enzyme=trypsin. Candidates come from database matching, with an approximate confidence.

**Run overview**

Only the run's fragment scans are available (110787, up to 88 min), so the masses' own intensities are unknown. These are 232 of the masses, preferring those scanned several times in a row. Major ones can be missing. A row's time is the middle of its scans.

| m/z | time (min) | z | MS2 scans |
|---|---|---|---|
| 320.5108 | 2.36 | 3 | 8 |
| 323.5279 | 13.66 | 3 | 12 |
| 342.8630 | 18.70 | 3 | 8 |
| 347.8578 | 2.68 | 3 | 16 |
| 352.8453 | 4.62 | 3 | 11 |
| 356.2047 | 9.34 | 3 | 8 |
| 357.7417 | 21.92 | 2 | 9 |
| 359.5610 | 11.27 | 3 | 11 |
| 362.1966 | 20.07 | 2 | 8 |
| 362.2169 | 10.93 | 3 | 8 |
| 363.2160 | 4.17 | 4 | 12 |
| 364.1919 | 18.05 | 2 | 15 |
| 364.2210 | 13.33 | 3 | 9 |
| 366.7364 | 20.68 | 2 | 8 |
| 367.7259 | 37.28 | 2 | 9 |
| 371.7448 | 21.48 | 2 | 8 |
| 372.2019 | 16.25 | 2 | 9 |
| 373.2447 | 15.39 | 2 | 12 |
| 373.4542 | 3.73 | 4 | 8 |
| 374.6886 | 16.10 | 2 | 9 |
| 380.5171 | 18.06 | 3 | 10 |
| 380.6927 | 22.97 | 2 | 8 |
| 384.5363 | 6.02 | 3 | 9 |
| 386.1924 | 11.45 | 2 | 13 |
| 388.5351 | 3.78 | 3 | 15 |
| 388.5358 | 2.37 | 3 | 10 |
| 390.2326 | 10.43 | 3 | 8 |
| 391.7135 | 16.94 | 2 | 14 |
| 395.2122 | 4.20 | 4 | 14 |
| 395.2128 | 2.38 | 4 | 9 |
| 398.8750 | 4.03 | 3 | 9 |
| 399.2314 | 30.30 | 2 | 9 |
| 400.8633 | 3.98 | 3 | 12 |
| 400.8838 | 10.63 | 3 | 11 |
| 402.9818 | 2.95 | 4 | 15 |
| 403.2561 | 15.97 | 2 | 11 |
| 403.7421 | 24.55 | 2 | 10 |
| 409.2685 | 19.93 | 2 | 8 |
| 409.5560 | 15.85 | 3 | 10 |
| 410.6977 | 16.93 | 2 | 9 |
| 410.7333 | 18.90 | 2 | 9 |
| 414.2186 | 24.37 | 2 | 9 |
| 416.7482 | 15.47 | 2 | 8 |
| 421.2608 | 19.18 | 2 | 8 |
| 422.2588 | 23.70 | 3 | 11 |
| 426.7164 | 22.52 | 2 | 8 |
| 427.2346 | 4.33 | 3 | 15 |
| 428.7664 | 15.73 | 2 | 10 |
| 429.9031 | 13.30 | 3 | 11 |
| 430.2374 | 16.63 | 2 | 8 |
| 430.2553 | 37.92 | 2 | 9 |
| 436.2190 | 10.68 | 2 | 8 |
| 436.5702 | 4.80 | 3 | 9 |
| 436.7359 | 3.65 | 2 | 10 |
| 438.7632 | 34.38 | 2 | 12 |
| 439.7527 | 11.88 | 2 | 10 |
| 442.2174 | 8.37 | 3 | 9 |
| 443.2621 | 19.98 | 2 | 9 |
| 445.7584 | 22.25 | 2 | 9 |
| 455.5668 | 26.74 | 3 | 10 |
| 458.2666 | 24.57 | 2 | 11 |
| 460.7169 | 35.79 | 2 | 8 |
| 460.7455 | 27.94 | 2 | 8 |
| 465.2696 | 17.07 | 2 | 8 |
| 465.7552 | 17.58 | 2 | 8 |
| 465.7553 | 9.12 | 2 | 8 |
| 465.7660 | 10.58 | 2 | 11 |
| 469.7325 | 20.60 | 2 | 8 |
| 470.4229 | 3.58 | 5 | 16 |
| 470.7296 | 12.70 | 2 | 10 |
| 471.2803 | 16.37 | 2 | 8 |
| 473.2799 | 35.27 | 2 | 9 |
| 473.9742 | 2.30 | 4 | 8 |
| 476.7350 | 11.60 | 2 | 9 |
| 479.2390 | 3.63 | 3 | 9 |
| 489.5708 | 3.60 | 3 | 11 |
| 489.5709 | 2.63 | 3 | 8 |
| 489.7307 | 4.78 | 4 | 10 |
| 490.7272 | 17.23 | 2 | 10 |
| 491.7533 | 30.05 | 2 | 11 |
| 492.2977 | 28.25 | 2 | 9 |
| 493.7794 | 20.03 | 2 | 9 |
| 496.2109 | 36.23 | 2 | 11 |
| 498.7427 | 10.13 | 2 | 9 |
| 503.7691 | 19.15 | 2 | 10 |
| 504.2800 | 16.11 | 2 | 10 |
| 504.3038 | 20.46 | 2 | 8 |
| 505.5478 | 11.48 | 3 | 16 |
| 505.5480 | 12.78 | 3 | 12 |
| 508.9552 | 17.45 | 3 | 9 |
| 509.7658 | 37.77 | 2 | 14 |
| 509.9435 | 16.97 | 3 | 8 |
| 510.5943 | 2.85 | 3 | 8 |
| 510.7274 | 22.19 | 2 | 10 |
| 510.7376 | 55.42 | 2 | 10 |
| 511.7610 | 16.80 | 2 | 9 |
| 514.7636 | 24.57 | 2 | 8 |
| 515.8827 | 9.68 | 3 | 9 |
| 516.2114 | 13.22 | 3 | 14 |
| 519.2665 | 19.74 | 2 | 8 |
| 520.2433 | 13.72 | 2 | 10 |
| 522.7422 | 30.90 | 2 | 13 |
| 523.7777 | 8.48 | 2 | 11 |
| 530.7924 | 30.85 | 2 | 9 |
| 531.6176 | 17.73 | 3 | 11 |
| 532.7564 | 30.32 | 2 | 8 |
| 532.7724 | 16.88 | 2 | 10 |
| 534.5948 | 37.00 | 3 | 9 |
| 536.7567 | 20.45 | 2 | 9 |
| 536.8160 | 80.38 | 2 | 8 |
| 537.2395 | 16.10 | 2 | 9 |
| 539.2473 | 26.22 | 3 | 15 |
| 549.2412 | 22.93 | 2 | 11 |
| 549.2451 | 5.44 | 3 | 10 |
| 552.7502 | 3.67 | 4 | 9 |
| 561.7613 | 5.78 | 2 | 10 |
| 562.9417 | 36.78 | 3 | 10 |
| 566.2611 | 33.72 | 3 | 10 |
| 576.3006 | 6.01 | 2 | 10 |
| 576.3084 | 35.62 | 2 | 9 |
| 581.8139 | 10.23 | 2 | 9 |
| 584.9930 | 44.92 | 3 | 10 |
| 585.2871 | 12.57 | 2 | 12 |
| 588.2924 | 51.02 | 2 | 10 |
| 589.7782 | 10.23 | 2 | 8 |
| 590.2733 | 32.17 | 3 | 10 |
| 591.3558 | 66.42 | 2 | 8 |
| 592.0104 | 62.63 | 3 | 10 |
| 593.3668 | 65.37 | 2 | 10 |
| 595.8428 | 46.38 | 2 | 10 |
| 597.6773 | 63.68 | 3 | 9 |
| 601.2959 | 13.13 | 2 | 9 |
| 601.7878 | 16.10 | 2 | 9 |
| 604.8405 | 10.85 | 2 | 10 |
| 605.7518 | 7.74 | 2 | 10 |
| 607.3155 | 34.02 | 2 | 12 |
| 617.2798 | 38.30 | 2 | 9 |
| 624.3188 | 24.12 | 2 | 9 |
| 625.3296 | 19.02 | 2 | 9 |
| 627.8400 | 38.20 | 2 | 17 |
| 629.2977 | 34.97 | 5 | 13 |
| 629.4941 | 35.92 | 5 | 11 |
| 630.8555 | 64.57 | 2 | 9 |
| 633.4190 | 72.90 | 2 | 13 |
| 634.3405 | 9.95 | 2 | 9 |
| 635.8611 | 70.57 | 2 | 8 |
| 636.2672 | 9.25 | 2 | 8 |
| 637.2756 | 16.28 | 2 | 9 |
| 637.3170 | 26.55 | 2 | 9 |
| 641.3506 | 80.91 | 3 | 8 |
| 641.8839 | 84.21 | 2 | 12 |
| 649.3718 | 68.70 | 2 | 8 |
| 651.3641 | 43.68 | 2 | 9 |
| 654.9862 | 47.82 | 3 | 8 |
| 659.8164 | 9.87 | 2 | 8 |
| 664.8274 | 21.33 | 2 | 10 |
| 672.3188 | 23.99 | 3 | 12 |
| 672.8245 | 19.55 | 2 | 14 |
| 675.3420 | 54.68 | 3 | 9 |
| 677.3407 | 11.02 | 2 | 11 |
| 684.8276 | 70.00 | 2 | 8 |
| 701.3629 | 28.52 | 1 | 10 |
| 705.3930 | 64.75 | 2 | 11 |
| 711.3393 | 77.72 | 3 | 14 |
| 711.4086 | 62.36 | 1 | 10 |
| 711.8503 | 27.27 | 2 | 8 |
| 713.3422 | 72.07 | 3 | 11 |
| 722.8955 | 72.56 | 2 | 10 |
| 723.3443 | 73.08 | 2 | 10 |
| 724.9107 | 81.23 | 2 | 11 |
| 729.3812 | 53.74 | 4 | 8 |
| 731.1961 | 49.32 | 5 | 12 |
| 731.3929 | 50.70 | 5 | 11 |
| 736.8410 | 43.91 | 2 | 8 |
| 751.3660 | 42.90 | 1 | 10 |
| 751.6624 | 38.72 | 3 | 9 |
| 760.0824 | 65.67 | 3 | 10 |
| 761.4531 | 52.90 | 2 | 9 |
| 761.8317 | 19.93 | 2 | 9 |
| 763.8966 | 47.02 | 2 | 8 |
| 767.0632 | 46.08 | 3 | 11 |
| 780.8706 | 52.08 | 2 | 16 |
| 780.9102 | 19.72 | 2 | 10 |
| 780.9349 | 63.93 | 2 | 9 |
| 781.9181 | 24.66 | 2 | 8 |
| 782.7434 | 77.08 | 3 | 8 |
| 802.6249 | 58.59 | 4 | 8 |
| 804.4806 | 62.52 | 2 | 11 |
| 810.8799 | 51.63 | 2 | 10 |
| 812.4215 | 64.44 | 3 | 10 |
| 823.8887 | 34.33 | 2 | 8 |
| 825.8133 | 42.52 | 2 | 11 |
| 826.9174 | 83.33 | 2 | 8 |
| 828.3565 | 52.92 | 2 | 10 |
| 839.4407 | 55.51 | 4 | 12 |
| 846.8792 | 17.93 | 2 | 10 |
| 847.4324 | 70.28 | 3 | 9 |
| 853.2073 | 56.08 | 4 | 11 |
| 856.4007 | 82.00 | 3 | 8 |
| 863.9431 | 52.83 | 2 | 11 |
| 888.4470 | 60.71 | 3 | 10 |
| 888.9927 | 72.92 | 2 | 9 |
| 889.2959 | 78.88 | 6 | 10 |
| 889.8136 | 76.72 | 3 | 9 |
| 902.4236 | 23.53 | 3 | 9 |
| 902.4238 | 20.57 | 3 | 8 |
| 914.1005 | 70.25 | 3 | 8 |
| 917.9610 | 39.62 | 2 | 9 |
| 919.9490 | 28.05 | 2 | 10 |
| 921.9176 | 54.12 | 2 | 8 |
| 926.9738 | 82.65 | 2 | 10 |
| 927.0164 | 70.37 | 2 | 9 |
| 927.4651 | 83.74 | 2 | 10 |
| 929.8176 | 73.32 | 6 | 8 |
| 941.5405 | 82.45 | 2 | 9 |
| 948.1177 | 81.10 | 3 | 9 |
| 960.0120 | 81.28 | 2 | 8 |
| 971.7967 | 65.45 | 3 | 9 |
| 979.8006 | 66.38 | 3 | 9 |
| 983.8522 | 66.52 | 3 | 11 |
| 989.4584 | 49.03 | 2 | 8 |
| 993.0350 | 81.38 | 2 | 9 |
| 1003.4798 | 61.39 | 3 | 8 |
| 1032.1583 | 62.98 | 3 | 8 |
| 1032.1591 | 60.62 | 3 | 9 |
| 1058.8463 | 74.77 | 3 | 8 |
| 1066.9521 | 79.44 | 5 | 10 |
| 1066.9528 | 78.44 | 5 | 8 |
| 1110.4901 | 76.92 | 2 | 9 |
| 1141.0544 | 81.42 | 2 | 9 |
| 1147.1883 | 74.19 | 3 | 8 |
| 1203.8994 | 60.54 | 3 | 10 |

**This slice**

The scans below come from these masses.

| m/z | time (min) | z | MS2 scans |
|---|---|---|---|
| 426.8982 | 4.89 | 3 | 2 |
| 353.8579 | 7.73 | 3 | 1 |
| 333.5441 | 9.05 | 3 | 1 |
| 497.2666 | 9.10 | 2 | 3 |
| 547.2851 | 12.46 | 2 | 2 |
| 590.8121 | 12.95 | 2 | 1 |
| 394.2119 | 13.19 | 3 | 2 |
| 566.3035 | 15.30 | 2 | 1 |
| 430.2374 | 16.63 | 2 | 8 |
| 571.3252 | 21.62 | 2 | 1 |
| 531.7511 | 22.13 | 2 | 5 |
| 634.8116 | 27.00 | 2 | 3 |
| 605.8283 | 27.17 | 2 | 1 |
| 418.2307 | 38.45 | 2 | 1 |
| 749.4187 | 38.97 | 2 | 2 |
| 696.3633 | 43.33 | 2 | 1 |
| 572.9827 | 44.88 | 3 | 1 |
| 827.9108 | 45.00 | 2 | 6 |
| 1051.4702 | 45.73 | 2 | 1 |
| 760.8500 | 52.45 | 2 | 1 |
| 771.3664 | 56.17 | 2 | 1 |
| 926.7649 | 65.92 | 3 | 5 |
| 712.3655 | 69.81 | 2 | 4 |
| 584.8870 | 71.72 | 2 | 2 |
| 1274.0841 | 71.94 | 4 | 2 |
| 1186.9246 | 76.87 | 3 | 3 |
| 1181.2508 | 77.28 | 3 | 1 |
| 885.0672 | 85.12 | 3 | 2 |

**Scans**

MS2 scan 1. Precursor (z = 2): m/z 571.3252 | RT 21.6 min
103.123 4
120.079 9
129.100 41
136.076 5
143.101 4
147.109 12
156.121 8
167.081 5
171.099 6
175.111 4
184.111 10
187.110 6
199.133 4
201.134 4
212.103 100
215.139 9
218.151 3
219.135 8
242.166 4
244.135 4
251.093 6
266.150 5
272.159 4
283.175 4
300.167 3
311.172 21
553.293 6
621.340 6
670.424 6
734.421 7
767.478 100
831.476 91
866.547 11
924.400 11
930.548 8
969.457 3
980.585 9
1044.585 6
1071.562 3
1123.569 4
Likeliest peptide: PNVPIVM[+15.9949]VTR (very strong)
Annotated peaks: 212.10 is b_2, 283.18 is a_3, 311.17 is b_3, 621.34 is y_5, 670.42 is y_6-CH4SO, 734.42 is y_6, 767.48 is y_7-CH4SO, 831.48 is y_7, 866.55 is y_8-CH4SO, 930.55 is y_8, 980.59 is y_9-CH4SO, 1044.59 is y_9

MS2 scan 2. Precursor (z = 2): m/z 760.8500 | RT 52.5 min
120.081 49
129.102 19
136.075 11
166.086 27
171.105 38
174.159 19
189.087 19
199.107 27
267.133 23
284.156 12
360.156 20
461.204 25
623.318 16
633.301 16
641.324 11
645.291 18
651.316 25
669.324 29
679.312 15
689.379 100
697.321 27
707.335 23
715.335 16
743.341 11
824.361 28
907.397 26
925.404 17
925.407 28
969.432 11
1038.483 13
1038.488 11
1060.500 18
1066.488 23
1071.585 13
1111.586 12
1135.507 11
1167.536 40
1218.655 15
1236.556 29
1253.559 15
Likeliest peptide: TPFDPEHTIESTF (very strong)
Annotated peaks: 120.08 is Imm-F, 166.09 is y_1, 199.11 is b_2, 267.13 is y_2, 360.16 is int(PFD), 461.20 is b_4, 707.34 is int(PEHTIE), 824.36 is b_7, 907.40 is b_8-H2O, 925.40 is b_8, 1038.49 is b_9, 1060.50 is y_9, 1167.54 is b_10, 1236.56 is b_11-H2O

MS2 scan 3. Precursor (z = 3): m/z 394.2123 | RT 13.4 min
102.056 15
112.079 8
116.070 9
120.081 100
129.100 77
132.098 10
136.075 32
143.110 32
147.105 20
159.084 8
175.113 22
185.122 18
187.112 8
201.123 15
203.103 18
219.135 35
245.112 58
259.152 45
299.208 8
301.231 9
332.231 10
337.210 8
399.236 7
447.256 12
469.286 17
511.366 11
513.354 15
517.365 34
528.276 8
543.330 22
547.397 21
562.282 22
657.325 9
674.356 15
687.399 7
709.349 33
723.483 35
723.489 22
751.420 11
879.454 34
Likeliest peptide: TTVGLFDDGKK (very strong)
Annotated peaks: 120.08 is Imm-F, 203.10 is b_2, 332.23 is y_3, 447.26 is y_4, 562.28 is y_5, 709.35 is y_6, 879.45 is y_8

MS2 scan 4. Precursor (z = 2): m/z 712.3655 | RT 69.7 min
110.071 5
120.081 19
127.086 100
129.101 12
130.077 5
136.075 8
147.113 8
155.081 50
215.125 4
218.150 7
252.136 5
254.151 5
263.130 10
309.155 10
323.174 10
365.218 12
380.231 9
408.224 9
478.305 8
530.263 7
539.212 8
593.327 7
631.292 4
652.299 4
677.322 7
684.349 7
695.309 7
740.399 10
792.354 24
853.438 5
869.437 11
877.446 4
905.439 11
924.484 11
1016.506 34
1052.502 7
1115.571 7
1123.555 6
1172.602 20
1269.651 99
Likeliest peptide: GPPGVFEFDIFAK (very strong)
Annotated peaks: 120.08 is Imm-F, 127.09 is a_2, 129.10 is y_1-H2O, 147.11 is y_1, 155.08 is b_2, 218.15 is y_2, 252.14 is b_3, 254.15 is int(PGV), 309.16 is b_4, 365.22 is y_3, 380.23 is a_5, 408.22 is b_5, 478.31 is y_4, 530.26 is int(PGVFE), 539.21 is int(FEFD), 593.33 is y_5, 740.40 is y_6, 869.44 is y_7, 1016.51 is y_8, 1115.57 is y_9, 1172.60 is y_10, 1269.65 is y_11

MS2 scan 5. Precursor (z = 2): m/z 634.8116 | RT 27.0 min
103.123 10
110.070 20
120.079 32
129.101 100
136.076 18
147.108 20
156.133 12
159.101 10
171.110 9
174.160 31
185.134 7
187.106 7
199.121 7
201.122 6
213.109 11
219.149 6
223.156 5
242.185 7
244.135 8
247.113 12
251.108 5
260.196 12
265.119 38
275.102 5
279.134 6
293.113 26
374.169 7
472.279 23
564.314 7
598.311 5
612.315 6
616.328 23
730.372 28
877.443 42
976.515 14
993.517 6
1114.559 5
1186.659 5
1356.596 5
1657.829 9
Likeliest peptide: EYVFNGSPDIK (very strong)
Annotated peaks: 120.08 is Imm-F, 129.10 is y_1-H2O, 136.08 is Imm-Y, 242.19 is y_2-H2O, 260.20 is y_2, 265.12 is a_2, 275.10 is b_2-H2O, 293.11 is b_2, 374.17 is b_3-H2O, 472.28 is y_4, 598.31 is y_6-H2O, 616.33 is y_6, 730.37 is y_7, 877.44 is y_8, 976.52 is y_9

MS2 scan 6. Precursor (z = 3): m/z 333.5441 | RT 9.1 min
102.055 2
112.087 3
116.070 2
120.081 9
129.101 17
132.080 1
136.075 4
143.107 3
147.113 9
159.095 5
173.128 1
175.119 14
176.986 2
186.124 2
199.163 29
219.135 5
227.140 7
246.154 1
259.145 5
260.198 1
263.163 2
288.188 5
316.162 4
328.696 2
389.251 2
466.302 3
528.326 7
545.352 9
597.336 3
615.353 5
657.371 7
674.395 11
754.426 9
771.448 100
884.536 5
Likeliest peptide: LLPETLRR with an M+1 precursor (very strong)
Annotated peaks: 102.06 is Imm-E, 112.09 is Imm-R-NH3, 175.12 is y_1, 328.70 is y_5-H2O++, 528.33 is y_4-NH3, 545.35 is y_4, 597.34 is int(PETLR), 657.37 is y_5-NH3, 674.40 is y_5, 754.43 is y_6-NH3, 771.45 is y_6, 884.54 is y_7

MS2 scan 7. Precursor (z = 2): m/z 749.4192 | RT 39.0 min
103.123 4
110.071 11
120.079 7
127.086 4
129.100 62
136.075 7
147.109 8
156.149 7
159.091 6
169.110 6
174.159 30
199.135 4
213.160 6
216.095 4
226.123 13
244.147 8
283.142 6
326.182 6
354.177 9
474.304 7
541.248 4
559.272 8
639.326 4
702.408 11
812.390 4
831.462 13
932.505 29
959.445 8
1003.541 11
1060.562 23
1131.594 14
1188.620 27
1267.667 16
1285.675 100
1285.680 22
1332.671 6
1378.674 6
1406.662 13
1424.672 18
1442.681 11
Likeliest peptide: LVPGAGATEIDLVSR (very strong)
Annotated peaks: 213.16 is b_2, 283.14 is int(PGAG), 354.18 is int(PGAGA), 474.30 is y_4, 702.41 is y_6, 831.46 is y_7, 932.51 is y_8, 1003.54 is y_9, 1060.56 is y_10, 1131.59 is y_11, 1188.62 is y_12, 1267.67 is y_13-H2O, 1285.68 is y_13

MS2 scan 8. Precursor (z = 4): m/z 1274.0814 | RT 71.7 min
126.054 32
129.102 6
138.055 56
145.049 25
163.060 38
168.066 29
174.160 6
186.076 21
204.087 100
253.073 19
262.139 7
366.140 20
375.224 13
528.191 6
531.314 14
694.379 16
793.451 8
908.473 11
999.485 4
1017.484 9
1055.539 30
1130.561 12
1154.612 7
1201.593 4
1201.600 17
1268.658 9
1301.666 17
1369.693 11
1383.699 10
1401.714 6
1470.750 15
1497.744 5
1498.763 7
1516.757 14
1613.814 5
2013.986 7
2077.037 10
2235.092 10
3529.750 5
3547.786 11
Likeliest peptide: not identified

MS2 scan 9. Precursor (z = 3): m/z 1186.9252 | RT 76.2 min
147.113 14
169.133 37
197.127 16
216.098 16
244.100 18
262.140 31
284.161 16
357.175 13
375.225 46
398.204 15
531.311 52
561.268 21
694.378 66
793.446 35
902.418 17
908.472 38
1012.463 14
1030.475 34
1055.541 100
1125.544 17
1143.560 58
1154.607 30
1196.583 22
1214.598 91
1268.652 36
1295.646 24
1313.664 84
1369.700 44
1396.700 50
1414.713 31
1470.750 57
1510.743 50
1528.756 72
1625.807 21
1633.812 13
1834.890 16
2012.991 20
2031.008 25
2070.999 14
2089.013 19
Likeliest peptide: ENLFFNHQLAVTNPVSNYTTNVFDVYGVIDK (very strong)
Annotated peaks: 147.11 is y_1, 169.13 is int(PV-CO), 197.13 is int(PV), 216.10 is a_2, 262.14 is y_2, 284.16 is int(PVS), 357.18 is b_3, 375.23 is y_3, 398.20 is int(NPVS), 531.31 is y_5, 561.27 is int(PVSNY), 694.38 is y_6, 793.45 is y_7, 902.42 is b_7, 908.47 is y_8, 1012.46 is b_8-H2O, 1030.48 is b_8, 1055.54 is y_9, 1125.54 is b_9-H2O, 1143.56 is b_9, 1154.61 is y_10, 1196.58 is b_10-H2O, 1214.60 is b_10, 1268.65 is y_11, 1295.65 is b_11-H2O, 1313.66 is b_11, 1369.70 is y_12, 1396.70 is b_12-H2O, 1414.71 is b_12, 1470.75 is y_13, 1510.74 is b_13-H2O, 1528.76 is b_13, 1625.81 is b_14, 1633.81 is y_14, 1834.89 is y_16, 2012.99 is y_18-H2O, 2031.01 is y_18, 2071.00 is b_18-H2O, 2089.01 is b_18

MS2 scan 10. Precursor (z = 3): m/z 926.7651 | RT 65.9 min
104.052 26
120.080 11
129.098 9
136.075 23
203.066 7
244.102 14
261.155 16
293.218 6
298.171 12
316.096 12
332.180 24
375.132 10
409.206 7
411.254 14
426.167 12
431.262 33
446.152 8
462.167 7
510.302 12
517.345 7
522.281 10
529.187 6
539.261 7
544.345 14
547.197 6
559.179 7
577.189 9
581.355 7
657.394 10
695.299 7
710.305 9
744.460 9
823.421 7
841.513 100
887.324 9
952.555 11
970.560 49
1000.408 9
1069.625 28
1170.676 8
Likeliest peptide: DSMQDYFLYTDDNTVEPSLIVANK (very strong)
Annotated peaks: 104.05 is Imm-M, 120.08 is Imm-F, 136.08 is Imm-Y, 203.07 is b_2, 261.16 is y_2, 316.10 is b_3-H2O, 375.13 is int(MQD), 426.17 is int(DYF), 431.26 is y_4, 446.15 is int(TDDN), 462.17 is b_4, 544.35 is y_5, 559.18 is b_5-H2O, 577.19 is b_5, 744.46 is y_7, 841.51 is y_8, 887.32 is b_7, 970.56 is y_9, 1000.41 is b_8, 1069.63 is y_10, 1170.68 is y_11

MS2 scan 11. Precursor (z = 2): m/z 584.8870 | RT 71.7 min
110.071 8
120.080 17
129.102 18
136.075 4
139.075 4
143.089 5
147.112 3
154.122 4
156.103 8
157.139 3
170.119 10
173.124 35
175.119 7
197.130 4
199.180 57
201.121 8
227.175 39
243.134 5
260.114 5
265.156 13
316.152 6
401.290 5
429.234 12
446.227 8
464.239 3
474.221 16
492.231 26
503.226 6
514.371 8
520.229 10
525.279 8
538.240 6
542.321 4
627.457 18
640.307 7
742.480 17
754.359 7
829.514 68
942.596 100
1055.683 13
Likeliest peptide: ILLSDIIILR (very strong)
Annotated peaks: 175.12 is y_1, 199.18 is a_2, 227.18 is b_2, 316.15 is int(LSD), 401.29 is y_3, 429.23 is int(LLSD), 514.37 is y_4, 542.32 is b_5, 627.46 is y_5, 742.48 is y_6, 829.51 is y_7, 942.60 is y_8, 1055.68 is y_9

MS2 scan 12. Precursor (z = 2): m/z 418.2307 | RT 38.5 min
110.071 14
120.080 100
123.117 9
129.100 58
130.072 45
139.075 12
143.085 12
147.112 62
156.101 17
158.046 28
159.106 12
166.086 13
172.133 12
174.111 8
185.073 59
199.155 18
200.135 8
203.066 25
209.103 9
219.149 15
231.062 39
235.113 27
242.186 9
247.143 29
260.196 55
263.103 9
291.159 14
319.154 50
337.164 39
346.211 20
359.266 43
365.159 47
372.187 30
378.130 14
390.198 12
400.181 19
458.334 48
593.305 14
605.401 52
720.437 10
Likeliest peptide: N[+0.9840]DFVVLK (very strong)
Annotated peaks: 120.08 is Imm-F, 147.11 is y_1, 203.07 is a_2, 219.15 is int(FV-CO), 231.06 is b_2, 242.19 is y_2-H2O, 247.14 is int(FV), 260.20 is y_2, 263.10 is int(DF), 346.21 is int(FVV), 359.27 is y_3, 378.13 is b_3, 458.33 is y_4, 605.40 is y_5, 720.44 is y_6

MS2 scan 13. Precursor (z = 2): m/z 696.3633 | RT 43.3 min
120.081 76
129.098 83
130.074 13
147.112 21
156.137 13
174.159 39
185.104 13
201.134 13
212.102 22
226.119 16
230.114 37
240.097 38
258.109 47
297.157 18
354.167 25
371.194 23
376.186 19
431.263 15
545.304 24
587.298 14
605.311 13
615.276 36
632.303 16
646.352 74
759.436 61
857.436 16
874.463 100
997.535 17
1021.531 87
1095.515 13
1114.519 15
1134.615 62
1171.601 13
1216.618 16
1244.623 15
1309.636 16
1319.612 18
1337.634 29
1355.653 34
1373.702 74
Likeliest peptide: QELFDITNNGLK (very strong)
Annotated peaks: 120.08 is Imm-F, 147.11 is y_1, 230.11 is a_2, 240.10 is b_2-H2O, 258.11 is b_2, 354.17 is b_3-NH3, 371.19 is b_3, 376.19 is int(LFD), 431.26 is y_4, 545.30 is y_5, 615.28 is b_5-H2O, 646.35 is y_6, 759.44 is y_7, 857.44 is y_8-NH3, 874.46 is y_8, 1021.53 is y_9, 1114.52 is b_10-H2O, 1134.62 is y_10

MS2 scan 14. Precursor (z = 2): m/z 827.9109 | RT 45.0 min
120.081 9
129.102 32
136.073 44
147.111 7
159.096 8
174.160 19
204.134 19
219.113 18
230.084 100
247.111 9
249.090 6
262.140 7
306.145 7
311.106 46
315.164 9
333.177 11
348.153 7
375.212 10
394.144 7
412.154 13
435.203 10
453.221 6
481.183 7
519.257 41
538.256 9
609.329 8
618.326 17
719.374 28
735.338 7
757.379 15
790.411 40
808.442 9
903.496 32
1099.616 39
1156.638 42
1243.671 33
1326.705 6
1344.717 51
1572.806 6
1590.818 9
Likeliest peptide: YM[+15.9949]TSGPVLATVWEGK (very strong)
Annotated peaks: 129.10 is y_1-H2O, 147.11 is y_1, 204.13 is y_2, 249.09 is int(M[+15.9949]T), 311.11 is b_2, 315.16 is y_3-H2O, 333.18 is y_3, 348.15 is b_3-CH4SO, 394.14 is b_3-H2O, 412.15 is b_3, 519.26 is y_4, 618.33 is y_5, 719.37 is y_6, 790.41 is y_7, 903.50 is y_8, 1099.62 is y_10, 1156.64 is y_11, 1243.67 is y_12, 1326.71 is y_13-H2O, 1344.72 is y_13

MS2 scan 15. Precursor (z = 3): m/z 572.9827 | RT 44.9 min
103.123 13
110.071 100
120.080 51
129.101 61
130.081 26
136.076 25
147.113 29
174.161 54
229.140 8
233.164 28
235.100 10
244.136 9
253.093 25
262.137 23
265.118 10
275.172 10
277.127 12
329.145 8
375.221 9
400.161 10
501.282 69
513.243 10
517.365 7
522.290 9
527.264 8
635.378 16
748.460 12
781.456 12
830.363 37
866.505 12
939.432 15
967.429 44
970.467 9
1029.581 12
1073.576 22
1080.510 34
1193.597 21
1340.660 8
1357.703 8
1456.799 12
Likeliest peptide: IFVDNVYHIEVLQK (strong)
Annotated peaks: 110.07 is Imm-H, 120.08 is Imm-F, 129.10 is y_1-H2O, 136.08 is Imm-Y, 147.11 is y_1, 233.16 is a_2, 275.17 is y_2, 329.15 is int(VDN), 866.51 is y_7, 970.47 is b_8-H2O, 1029.58 is y_8, 1340.66 is y_11-NH3, 1357.70 is y_11, 1456.80 is y_12
Likely also present: HDFITTDHLLFIDK, charge 3, m/z 572.30; its peaks: 253.09 is b_2, 375.22 is y_3, 400.16 is b_3, 513.24 is b_4, 522.29 is y_4, 635.38 is y_5, 748.46 is y_6, 830.36 is b_7, 967.43 is b_8, 1080.51 is b_9, 1193.60 is b_10

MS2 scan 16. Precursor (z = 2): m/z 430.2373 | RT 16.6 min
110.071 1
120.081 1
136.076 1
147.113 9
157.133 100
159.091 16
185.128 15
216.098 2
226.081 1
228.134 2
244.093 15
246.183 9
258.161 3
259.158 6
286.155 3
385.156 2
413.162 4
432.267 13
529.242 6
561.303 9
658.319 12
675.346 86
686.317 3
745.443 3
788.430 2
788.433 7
Likeliest peptide: AINEWVK (very strong)
Annotated peaks: 147.11 is y_1, 157.13 is a_2, 159.09 is Imm-W, 185.13 is b_2, 216.10 is int(NE-CO), 226.08 is int(NE-H2O), 228.13 is int(IN), 244.09 is int(NE), 246.18 is y_2, 258.16 is int(WV-CO), 286.16 is int(WV), 529.24 is int(NEWV), 561.30 is y_4, 658.32 is y_5-NH3, 675.35 is y_5, 788.43 is y_6

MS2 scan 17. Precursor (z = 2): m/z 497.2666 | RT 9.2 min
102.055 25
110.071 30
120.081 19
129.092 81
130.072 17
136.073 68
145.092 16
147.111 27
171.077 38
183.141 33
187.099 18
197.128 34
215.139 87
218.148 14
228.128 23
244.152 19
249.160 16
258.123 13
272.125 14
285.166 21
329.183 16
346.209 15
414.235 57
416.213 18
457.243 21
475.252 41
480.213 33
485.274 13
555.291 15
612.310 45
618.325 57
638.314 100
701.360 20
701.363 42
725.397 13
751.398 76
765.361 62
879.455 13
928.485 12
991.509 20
Likeliest peptide: EILYEQAK (very strong)
Annotated peaks: 102.06 is a_1, 136.07 is Imm-Y, 147.11 is y_1, 215.14 is a_2, 218.15 is y_2, 329.18 is y_3-NH3, 346.21 is y_3, 457.24 is y_4-H2O, 475.25 is y_4, 638.31 is y_5, 751.40 is y_6

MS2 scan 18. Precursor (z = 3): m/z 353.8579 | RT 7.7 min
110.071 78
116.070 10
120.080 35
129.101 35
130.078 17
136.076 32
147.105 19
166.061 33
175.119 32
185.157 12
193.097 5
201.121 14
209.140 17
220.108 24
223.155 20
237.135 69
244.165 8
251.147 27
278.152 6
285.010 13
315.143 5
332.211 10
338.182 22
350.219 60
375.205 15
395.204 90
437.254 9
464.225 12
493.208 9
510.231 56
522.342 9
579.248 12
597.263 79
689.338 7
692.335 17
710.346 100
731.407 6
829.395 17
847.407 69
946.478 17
Likeliest peptide: LVHLSN[+0.9840]GYR (very strong)
Annotated peaks: 110.07 is Imm-H, 136.08 is Imm-Y, 175.12 is y_1, 209.14 is int(VH-CO), 237.14 is int(VH), 332.21 is b_3-H2O, 338.18 is y_2, 350.22 is b_3, 395.20 is y_3, 437.25 is int(VHLS), 493.21 is y_4-NH3, 510.23 is y_4, 579.25 is y_5-H2O, 597.26 is y_5, 692.34 is y_6-H2O, 710.35 is y_6, 829.40 is y_7-H2O, 847.41 is y_7, 946.48 is y_8

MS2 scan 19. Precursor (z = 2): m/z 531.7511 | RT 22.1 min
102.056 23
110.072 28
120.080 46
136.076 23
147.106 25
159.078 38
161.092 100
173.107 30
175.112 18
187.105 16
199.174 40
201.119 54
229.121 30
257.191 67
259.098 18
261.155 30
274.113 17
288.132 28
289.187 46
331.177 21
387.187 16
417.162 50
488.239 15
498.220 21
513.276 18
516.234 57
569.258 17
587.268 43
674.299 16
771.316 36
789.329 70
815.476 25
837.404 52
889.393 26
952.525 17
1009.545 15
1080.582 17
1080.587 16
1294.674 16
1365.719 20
Likeliest peptide: SAEEVASDIAA (very strong)
Annotated peaks: 102.06 is Imm-E, 159.08 is b_2, 161.09 is y_2, 387.19 is int(EVAS), 417.16 is b_4, 488.24 is a_5, 498.22 is b_5-H2O, 516.23 is b_5, 569.26 is b_6-H2O, 587.27 is b_6, 674.30 is b_7, 771.32 is b_8-H2O, 789.33 is b_8

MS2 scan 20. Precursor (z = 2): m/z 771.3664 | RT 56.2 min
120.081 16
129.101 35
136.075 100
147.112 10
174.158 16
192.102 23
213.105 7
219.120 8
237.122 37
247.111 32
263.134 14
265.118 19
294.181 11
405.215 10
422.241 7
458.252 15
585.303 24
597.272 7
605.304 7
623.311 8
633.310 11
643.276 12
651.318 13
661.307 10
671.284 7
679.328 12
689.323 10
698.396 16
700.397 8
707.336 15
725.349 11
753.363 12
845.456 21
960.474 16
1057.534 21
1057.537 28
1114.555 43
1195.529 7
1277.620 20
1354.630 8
Likeliest peptide: YTYGPDFLYQFK (very strong)
Annotated peaks: 120.08 is Imm-F, 129.10 is y_1-H2O, 136.08 is Imm-Y, 147.11 is y_1, 237.12 is a_2, 247.11 is b_2-H2O, 265.12 is b_2, 294.18 is y_2, 405.22 is y_3-NH3, 422.24 is y_3, 585.30 is y_4, 845.46 is y_6, 960.47 is y_7, 1057.53 is y_8, 1114.56 is y_9, 1277.62 is y_10

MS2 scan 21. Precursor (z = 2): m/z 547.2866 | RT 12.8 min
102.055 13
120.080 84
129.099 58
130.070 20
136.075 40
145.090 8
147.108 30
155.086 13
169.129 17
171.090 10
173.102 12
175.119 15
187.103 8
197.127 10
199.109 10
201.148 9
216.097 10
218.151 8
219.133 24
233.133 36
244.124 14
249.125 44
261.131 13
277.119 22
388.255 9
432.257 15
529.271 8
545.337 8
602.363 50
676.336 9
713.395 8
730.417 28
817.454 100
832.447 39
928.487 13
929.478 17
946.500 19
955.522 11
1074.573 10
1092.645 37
Likeliest peptide: FESQGLTGVR (very strong)
Annotated peaks: 102.06 is Imm-E, 120.08 is Imm-F, 175.12 is y_1, 216.10 is int(SQ), 249.13 is a_2, 277.12 is b_2, 432.26 is y_4, 545.34 is y_5, 602.36 is y_6, 713.40 is y_7-NH3, 730.42 is y_7, 817.45 is y_8, 928.49 is y_9-H2O, 929.48 is y_9-NH3, 946.50 is y_9

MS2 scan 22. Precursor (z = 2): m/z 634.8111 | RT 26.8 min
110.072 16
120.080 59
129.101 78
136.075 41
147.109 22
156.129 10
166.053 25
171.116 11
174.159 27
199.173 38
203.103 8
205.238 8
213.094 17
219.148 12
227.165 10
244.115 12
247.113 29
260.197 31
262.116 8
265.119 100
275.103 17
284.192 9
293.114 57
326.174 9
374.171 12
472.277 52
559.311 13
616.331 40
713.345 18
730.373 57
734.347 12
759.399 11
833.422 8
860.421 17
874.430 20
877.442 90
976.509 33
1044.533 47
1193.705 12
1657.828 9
Same precursor as scan 5 and at about the same time. Shared peaks include scan 5's b_2, y_2, y_4, y_6, y_7, y_8 and y_9.
Likeliest peptide: EYVFNGSPDIK (very strong)
Annotated peaks: 120.08 is Imm-F, 129.10 is y_1-H2O, 136.08 is Imm-Y, 260.20 is y_2, 265.12 is a_2, 275.10 is b_2-H2O, 293.11 is b_2, 326.17 is int(PDI), 374.17 is b_3-H2O, 472.28 is y_4, 559.31 is y_5, 616.33 is y_6, 713.35 is y_7-NH3, 730.37 is y_7, 860.42 is y_8-NH3, 877.44 is y_8, 976.51 is y_9

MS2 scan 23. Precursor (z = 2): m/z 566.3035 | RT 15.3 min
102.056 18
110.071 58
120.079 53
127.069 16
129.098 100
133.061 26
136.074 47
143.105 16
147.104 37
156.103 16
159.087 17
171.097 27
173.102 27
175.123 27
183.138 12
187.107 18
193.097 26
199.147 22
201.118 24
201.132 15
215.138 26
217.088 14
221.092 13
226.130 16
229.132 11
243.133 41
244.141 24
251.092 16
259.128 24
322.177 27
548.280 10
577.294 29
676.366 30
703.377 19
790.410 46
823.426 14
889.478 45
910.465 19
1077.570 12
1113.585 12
Likeliest peptide: IEVSGASIEAR (strong)
Annotated peaks: 102.06 is Imm-E, 215.14 is a_2, 229.13 is y_2-NH3, 243.13 is b_2, 703.38 is y_7, 790.41 is y_8, 889.48 is y_9

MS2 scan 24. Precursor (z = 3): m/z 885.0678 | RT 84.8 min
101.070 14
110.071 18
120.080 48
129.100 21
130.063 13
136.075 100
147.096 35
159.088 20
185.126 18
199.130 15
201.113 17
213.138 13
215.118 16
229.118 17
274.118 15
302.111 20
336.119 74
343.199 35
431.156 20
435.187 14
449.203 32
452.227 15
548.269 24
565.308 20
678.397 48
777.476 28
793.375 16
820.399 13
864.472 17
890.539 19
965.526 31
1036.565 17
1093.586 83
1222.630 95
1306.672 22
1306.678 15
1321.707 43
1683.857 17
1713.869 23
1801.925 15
Likeliest peptide: DWEFFTGESMDPDGM[+15.9949]LVLLNYR with an M+2 precursor (moderate) or DWEFFTGESMDP[+15.9949]DGMLVLLNYR with an M+2 precursor (very weak)
The peaks do not settle the modification site.
Annotated peaks, taking the likeliest candidate: 120.08 is Imm-F, 136.08 is Imm-Y, 274.12 is a_2, 302.11 is b_2, 431.16 is b_3, 435.19 is int(FTGE), 452.23 is y_3, 565.31 is y_4, 678.40 is y_5, 777.48 is y_6, 820.40 is y_14++, 890.54 is y_7, 1306.68 is y_11

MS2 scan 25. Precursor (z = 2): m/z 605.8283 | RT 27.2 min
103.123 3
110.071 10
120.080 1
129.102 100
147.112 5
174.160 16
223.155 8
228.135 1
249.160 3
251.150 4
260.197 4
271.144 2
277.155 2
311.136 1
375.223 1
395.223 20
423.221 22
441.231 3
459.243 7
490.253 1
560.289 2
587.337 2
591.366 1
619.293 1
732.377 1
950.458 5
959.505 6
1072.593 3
Likeliest peptide: HINLLEDDIK with an M+1 precursor (very strong)
Annotated peaks: 110.07 is Imm-H, 129.10 is y_1-H2O, 147.11 is y_1, 223.16 is a_2, 251.15 is b_2, 260.20 is y_2, 375.22 is y_3, 490.25 is y_4, 591.37 is b_5, 619.29 is y_5, 732.38 is y_6, 950.46 is b_8, 959.51 is y_8, 1072.59 is y_9

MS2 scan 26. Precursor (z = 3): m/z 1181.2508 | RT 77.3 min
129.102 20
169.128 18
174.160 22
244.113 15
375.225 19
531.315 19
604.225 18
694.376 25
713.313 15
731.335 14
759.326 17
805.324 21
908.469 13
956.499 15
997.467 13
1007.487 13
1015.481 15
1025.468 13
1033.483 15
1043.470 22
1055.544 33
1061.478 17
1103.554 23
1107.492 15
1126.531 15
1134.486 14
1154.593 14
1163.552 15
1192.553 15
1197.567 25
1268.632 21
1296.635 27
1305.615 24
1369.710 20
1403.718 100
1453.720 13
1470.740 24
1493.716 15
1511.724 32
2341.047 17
Likeliest peptide: EN[-17.0265]LFFNHQLAVTNPVSNYTTNVFDVYGVIDK (very weak) or ENLFFN[-17.0265]HQLAVTNPVSNYTTNVFDVYGVIDK (very weak) or ENLFFNHQ[-17.0265]LAVTNPVSNYTTNVFDVYGVIDK (very weak)
The peaks do not settle the modification site.
Annotated peaks, taking the likeliest candidate: 129.10 is y_1-H2O, 375.23 is y_3, 531.32 is y_5, 694.38 is y_6, 908.47 is y_8, 1007.49 is y_18-NH3++, 1055.54 is y_9, 1126.53 is b_9, 1154.59 is y_10, 1197.57 is b_10, 1268.63 is y_11, 1296.64 is b_11, 1369.71 is y_12, 1453.72 is y_13-NH3, 1470.74 is y_13, 1493.72 is b_13-H2O, 1511.72 is b_13

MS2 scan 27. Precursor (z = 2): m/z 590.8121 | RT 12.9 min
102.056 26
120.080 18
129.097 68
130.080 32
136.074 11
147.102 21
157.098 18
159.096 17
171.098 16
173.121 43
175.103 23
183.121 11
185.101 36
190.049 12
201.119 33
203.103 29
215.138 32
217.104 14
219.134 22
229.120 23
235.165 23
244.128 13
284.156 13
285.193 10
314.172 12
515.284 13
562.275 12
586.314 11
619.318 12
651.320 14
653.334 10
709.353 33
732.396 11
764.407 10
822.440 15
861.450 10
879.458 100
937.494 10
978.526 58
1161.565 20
Same neutral mass as scan 3, in a different charge state and at about the same time. Recurring here: that scan's b_2, y_6 and y_8.
Likeliest peptide: TTVGLFDDGKK (very strong)
Annotated peaks: 120.08 is Imm-F, 203.10 is b_2, 709.35 is y_6, 822.44 is y_7, 861.45 is y_8-H2O, 879.46 is y_8, 978.53 is y_9

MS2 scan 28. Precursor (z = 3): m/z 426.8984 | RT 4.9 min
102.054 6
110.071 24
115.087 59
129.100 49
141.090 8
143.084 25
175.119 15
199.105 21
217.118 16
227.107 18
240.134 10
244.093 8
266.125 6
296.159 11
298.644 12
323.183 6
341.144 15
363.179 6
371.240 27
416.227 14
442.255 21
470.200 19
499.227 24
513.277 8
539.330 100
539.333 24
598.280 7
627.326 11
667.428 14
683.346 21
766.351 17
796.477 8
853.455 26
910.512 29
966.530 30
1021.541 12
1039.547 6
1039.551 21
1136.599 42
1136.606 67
Likeliest peptide: AAPENEKPAPVR (very strong)
Annotated peaks: 102.05 is Imm-E, 115.09 is a_2, 143.08 is b_2, 175.12 is y_1, 240.13 is b_3, 244.09 is int(EN), 341.14 is int(PEN), 371.24 is y_3, 539.33 is y_5, 598.28 is int(PENEK), 667.43 is y_6, 796.48 is y_7, 910.51 is y_8, 1021.54 is y_9-H2O, 1039.55 is y_9, 1136.61 is y_10

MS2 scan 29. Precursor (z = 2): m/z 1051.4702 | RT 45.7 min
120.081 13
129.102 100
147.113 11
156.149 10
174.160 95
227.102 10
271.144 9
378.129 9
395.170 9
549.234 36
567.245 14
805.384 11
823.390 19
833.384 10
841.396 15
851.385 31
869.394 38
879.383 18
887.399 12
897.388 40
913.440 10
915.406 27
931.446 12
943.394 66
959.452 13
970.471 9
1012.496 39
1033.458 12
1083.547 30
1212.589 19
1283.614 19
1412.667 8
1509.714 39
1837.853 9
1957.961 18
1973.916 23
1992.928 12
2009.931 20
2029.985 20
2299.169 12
Likeliest peptide: FDDTNPEAEAPEYFESIK (strong)
Annotated peaks: 120.08 is Imm-F, 129.10 is y_1-H2O, 147.11 is y_1, 378.13 is b_3, 1012.50 is y_8, 1083.55 is y_9, 1212.59 is y_10, 1283.61 is y_11, 1412.67 is y_12, 1509.71 is y_13

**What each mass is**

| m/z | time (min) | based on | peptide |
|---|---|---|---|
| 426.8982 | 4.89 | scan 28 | AAPENEKPAPVR |
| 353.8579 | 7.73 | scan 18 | LVHLSN[+0.9840]GYR |
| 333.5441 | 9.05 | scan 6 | LLPETLRR with an M+1 precursor |
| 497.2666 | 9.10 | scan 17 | EILYEQAK |
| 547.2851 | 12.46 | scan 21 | FESQGLTGVR |
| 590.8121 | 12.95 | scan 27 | TTVGLFDDGKK |
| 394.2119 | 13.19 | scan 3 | TTVGLFDDGKK |
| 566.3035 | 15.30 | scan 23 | IEVSGASIEAR |
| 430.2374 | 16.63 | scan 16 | AINEWVK |
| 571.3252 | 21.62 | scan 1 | PNVPIVM[+15.9949]VTR |
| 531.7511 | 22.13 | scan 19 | SAEEVASDIAA |
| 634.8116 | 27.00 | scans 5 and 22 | EYVFNGSPDIK |
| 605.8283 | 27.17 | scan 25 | HINLLEDDIK with an M+1 precursor |
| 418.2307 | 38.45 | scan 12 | N[+0.9840]DFVVLK |
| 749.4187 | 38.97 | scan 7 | LVPGAGATEIDLVSR |
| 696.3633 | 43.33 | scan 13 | QELFDITNNGLK |
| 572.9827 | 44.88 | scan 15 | IFVDNVYHIEVLQK |
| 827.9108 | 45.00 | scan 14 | YM[+15.9949]TSGPVLATVWEGK |
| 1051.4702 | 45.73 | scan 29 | FDDTNPEAEAPEYFESIK |
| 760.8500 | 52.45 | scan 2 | TPFDPEHTIESTF |
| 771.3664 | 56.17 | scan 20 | YTYGPDFLYQFK |
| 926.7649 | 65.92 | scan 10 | DSMQDYFLYTDDNTVEPSLIVANK |
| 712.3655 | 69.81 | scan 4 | GPPGVFEFDIFAK |
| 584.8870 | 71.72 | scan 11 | ILLSDIIILR |
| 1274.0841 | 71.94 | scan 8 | unknown |
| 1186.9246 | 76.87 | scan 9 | ENLFFNHQLAVTNPVSNYTTNVFDVYGVIDK |
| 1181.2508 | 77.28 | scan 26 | EN[-17.0265]LFFNHQLAVTNPVSNYTTNVFDVYGVIDK (only a guess) |
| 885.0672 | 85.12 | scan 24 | DWEFFTGESMDPDGM[+15.9949]LVLLNYR with an M+2 precursor (site uncertain) |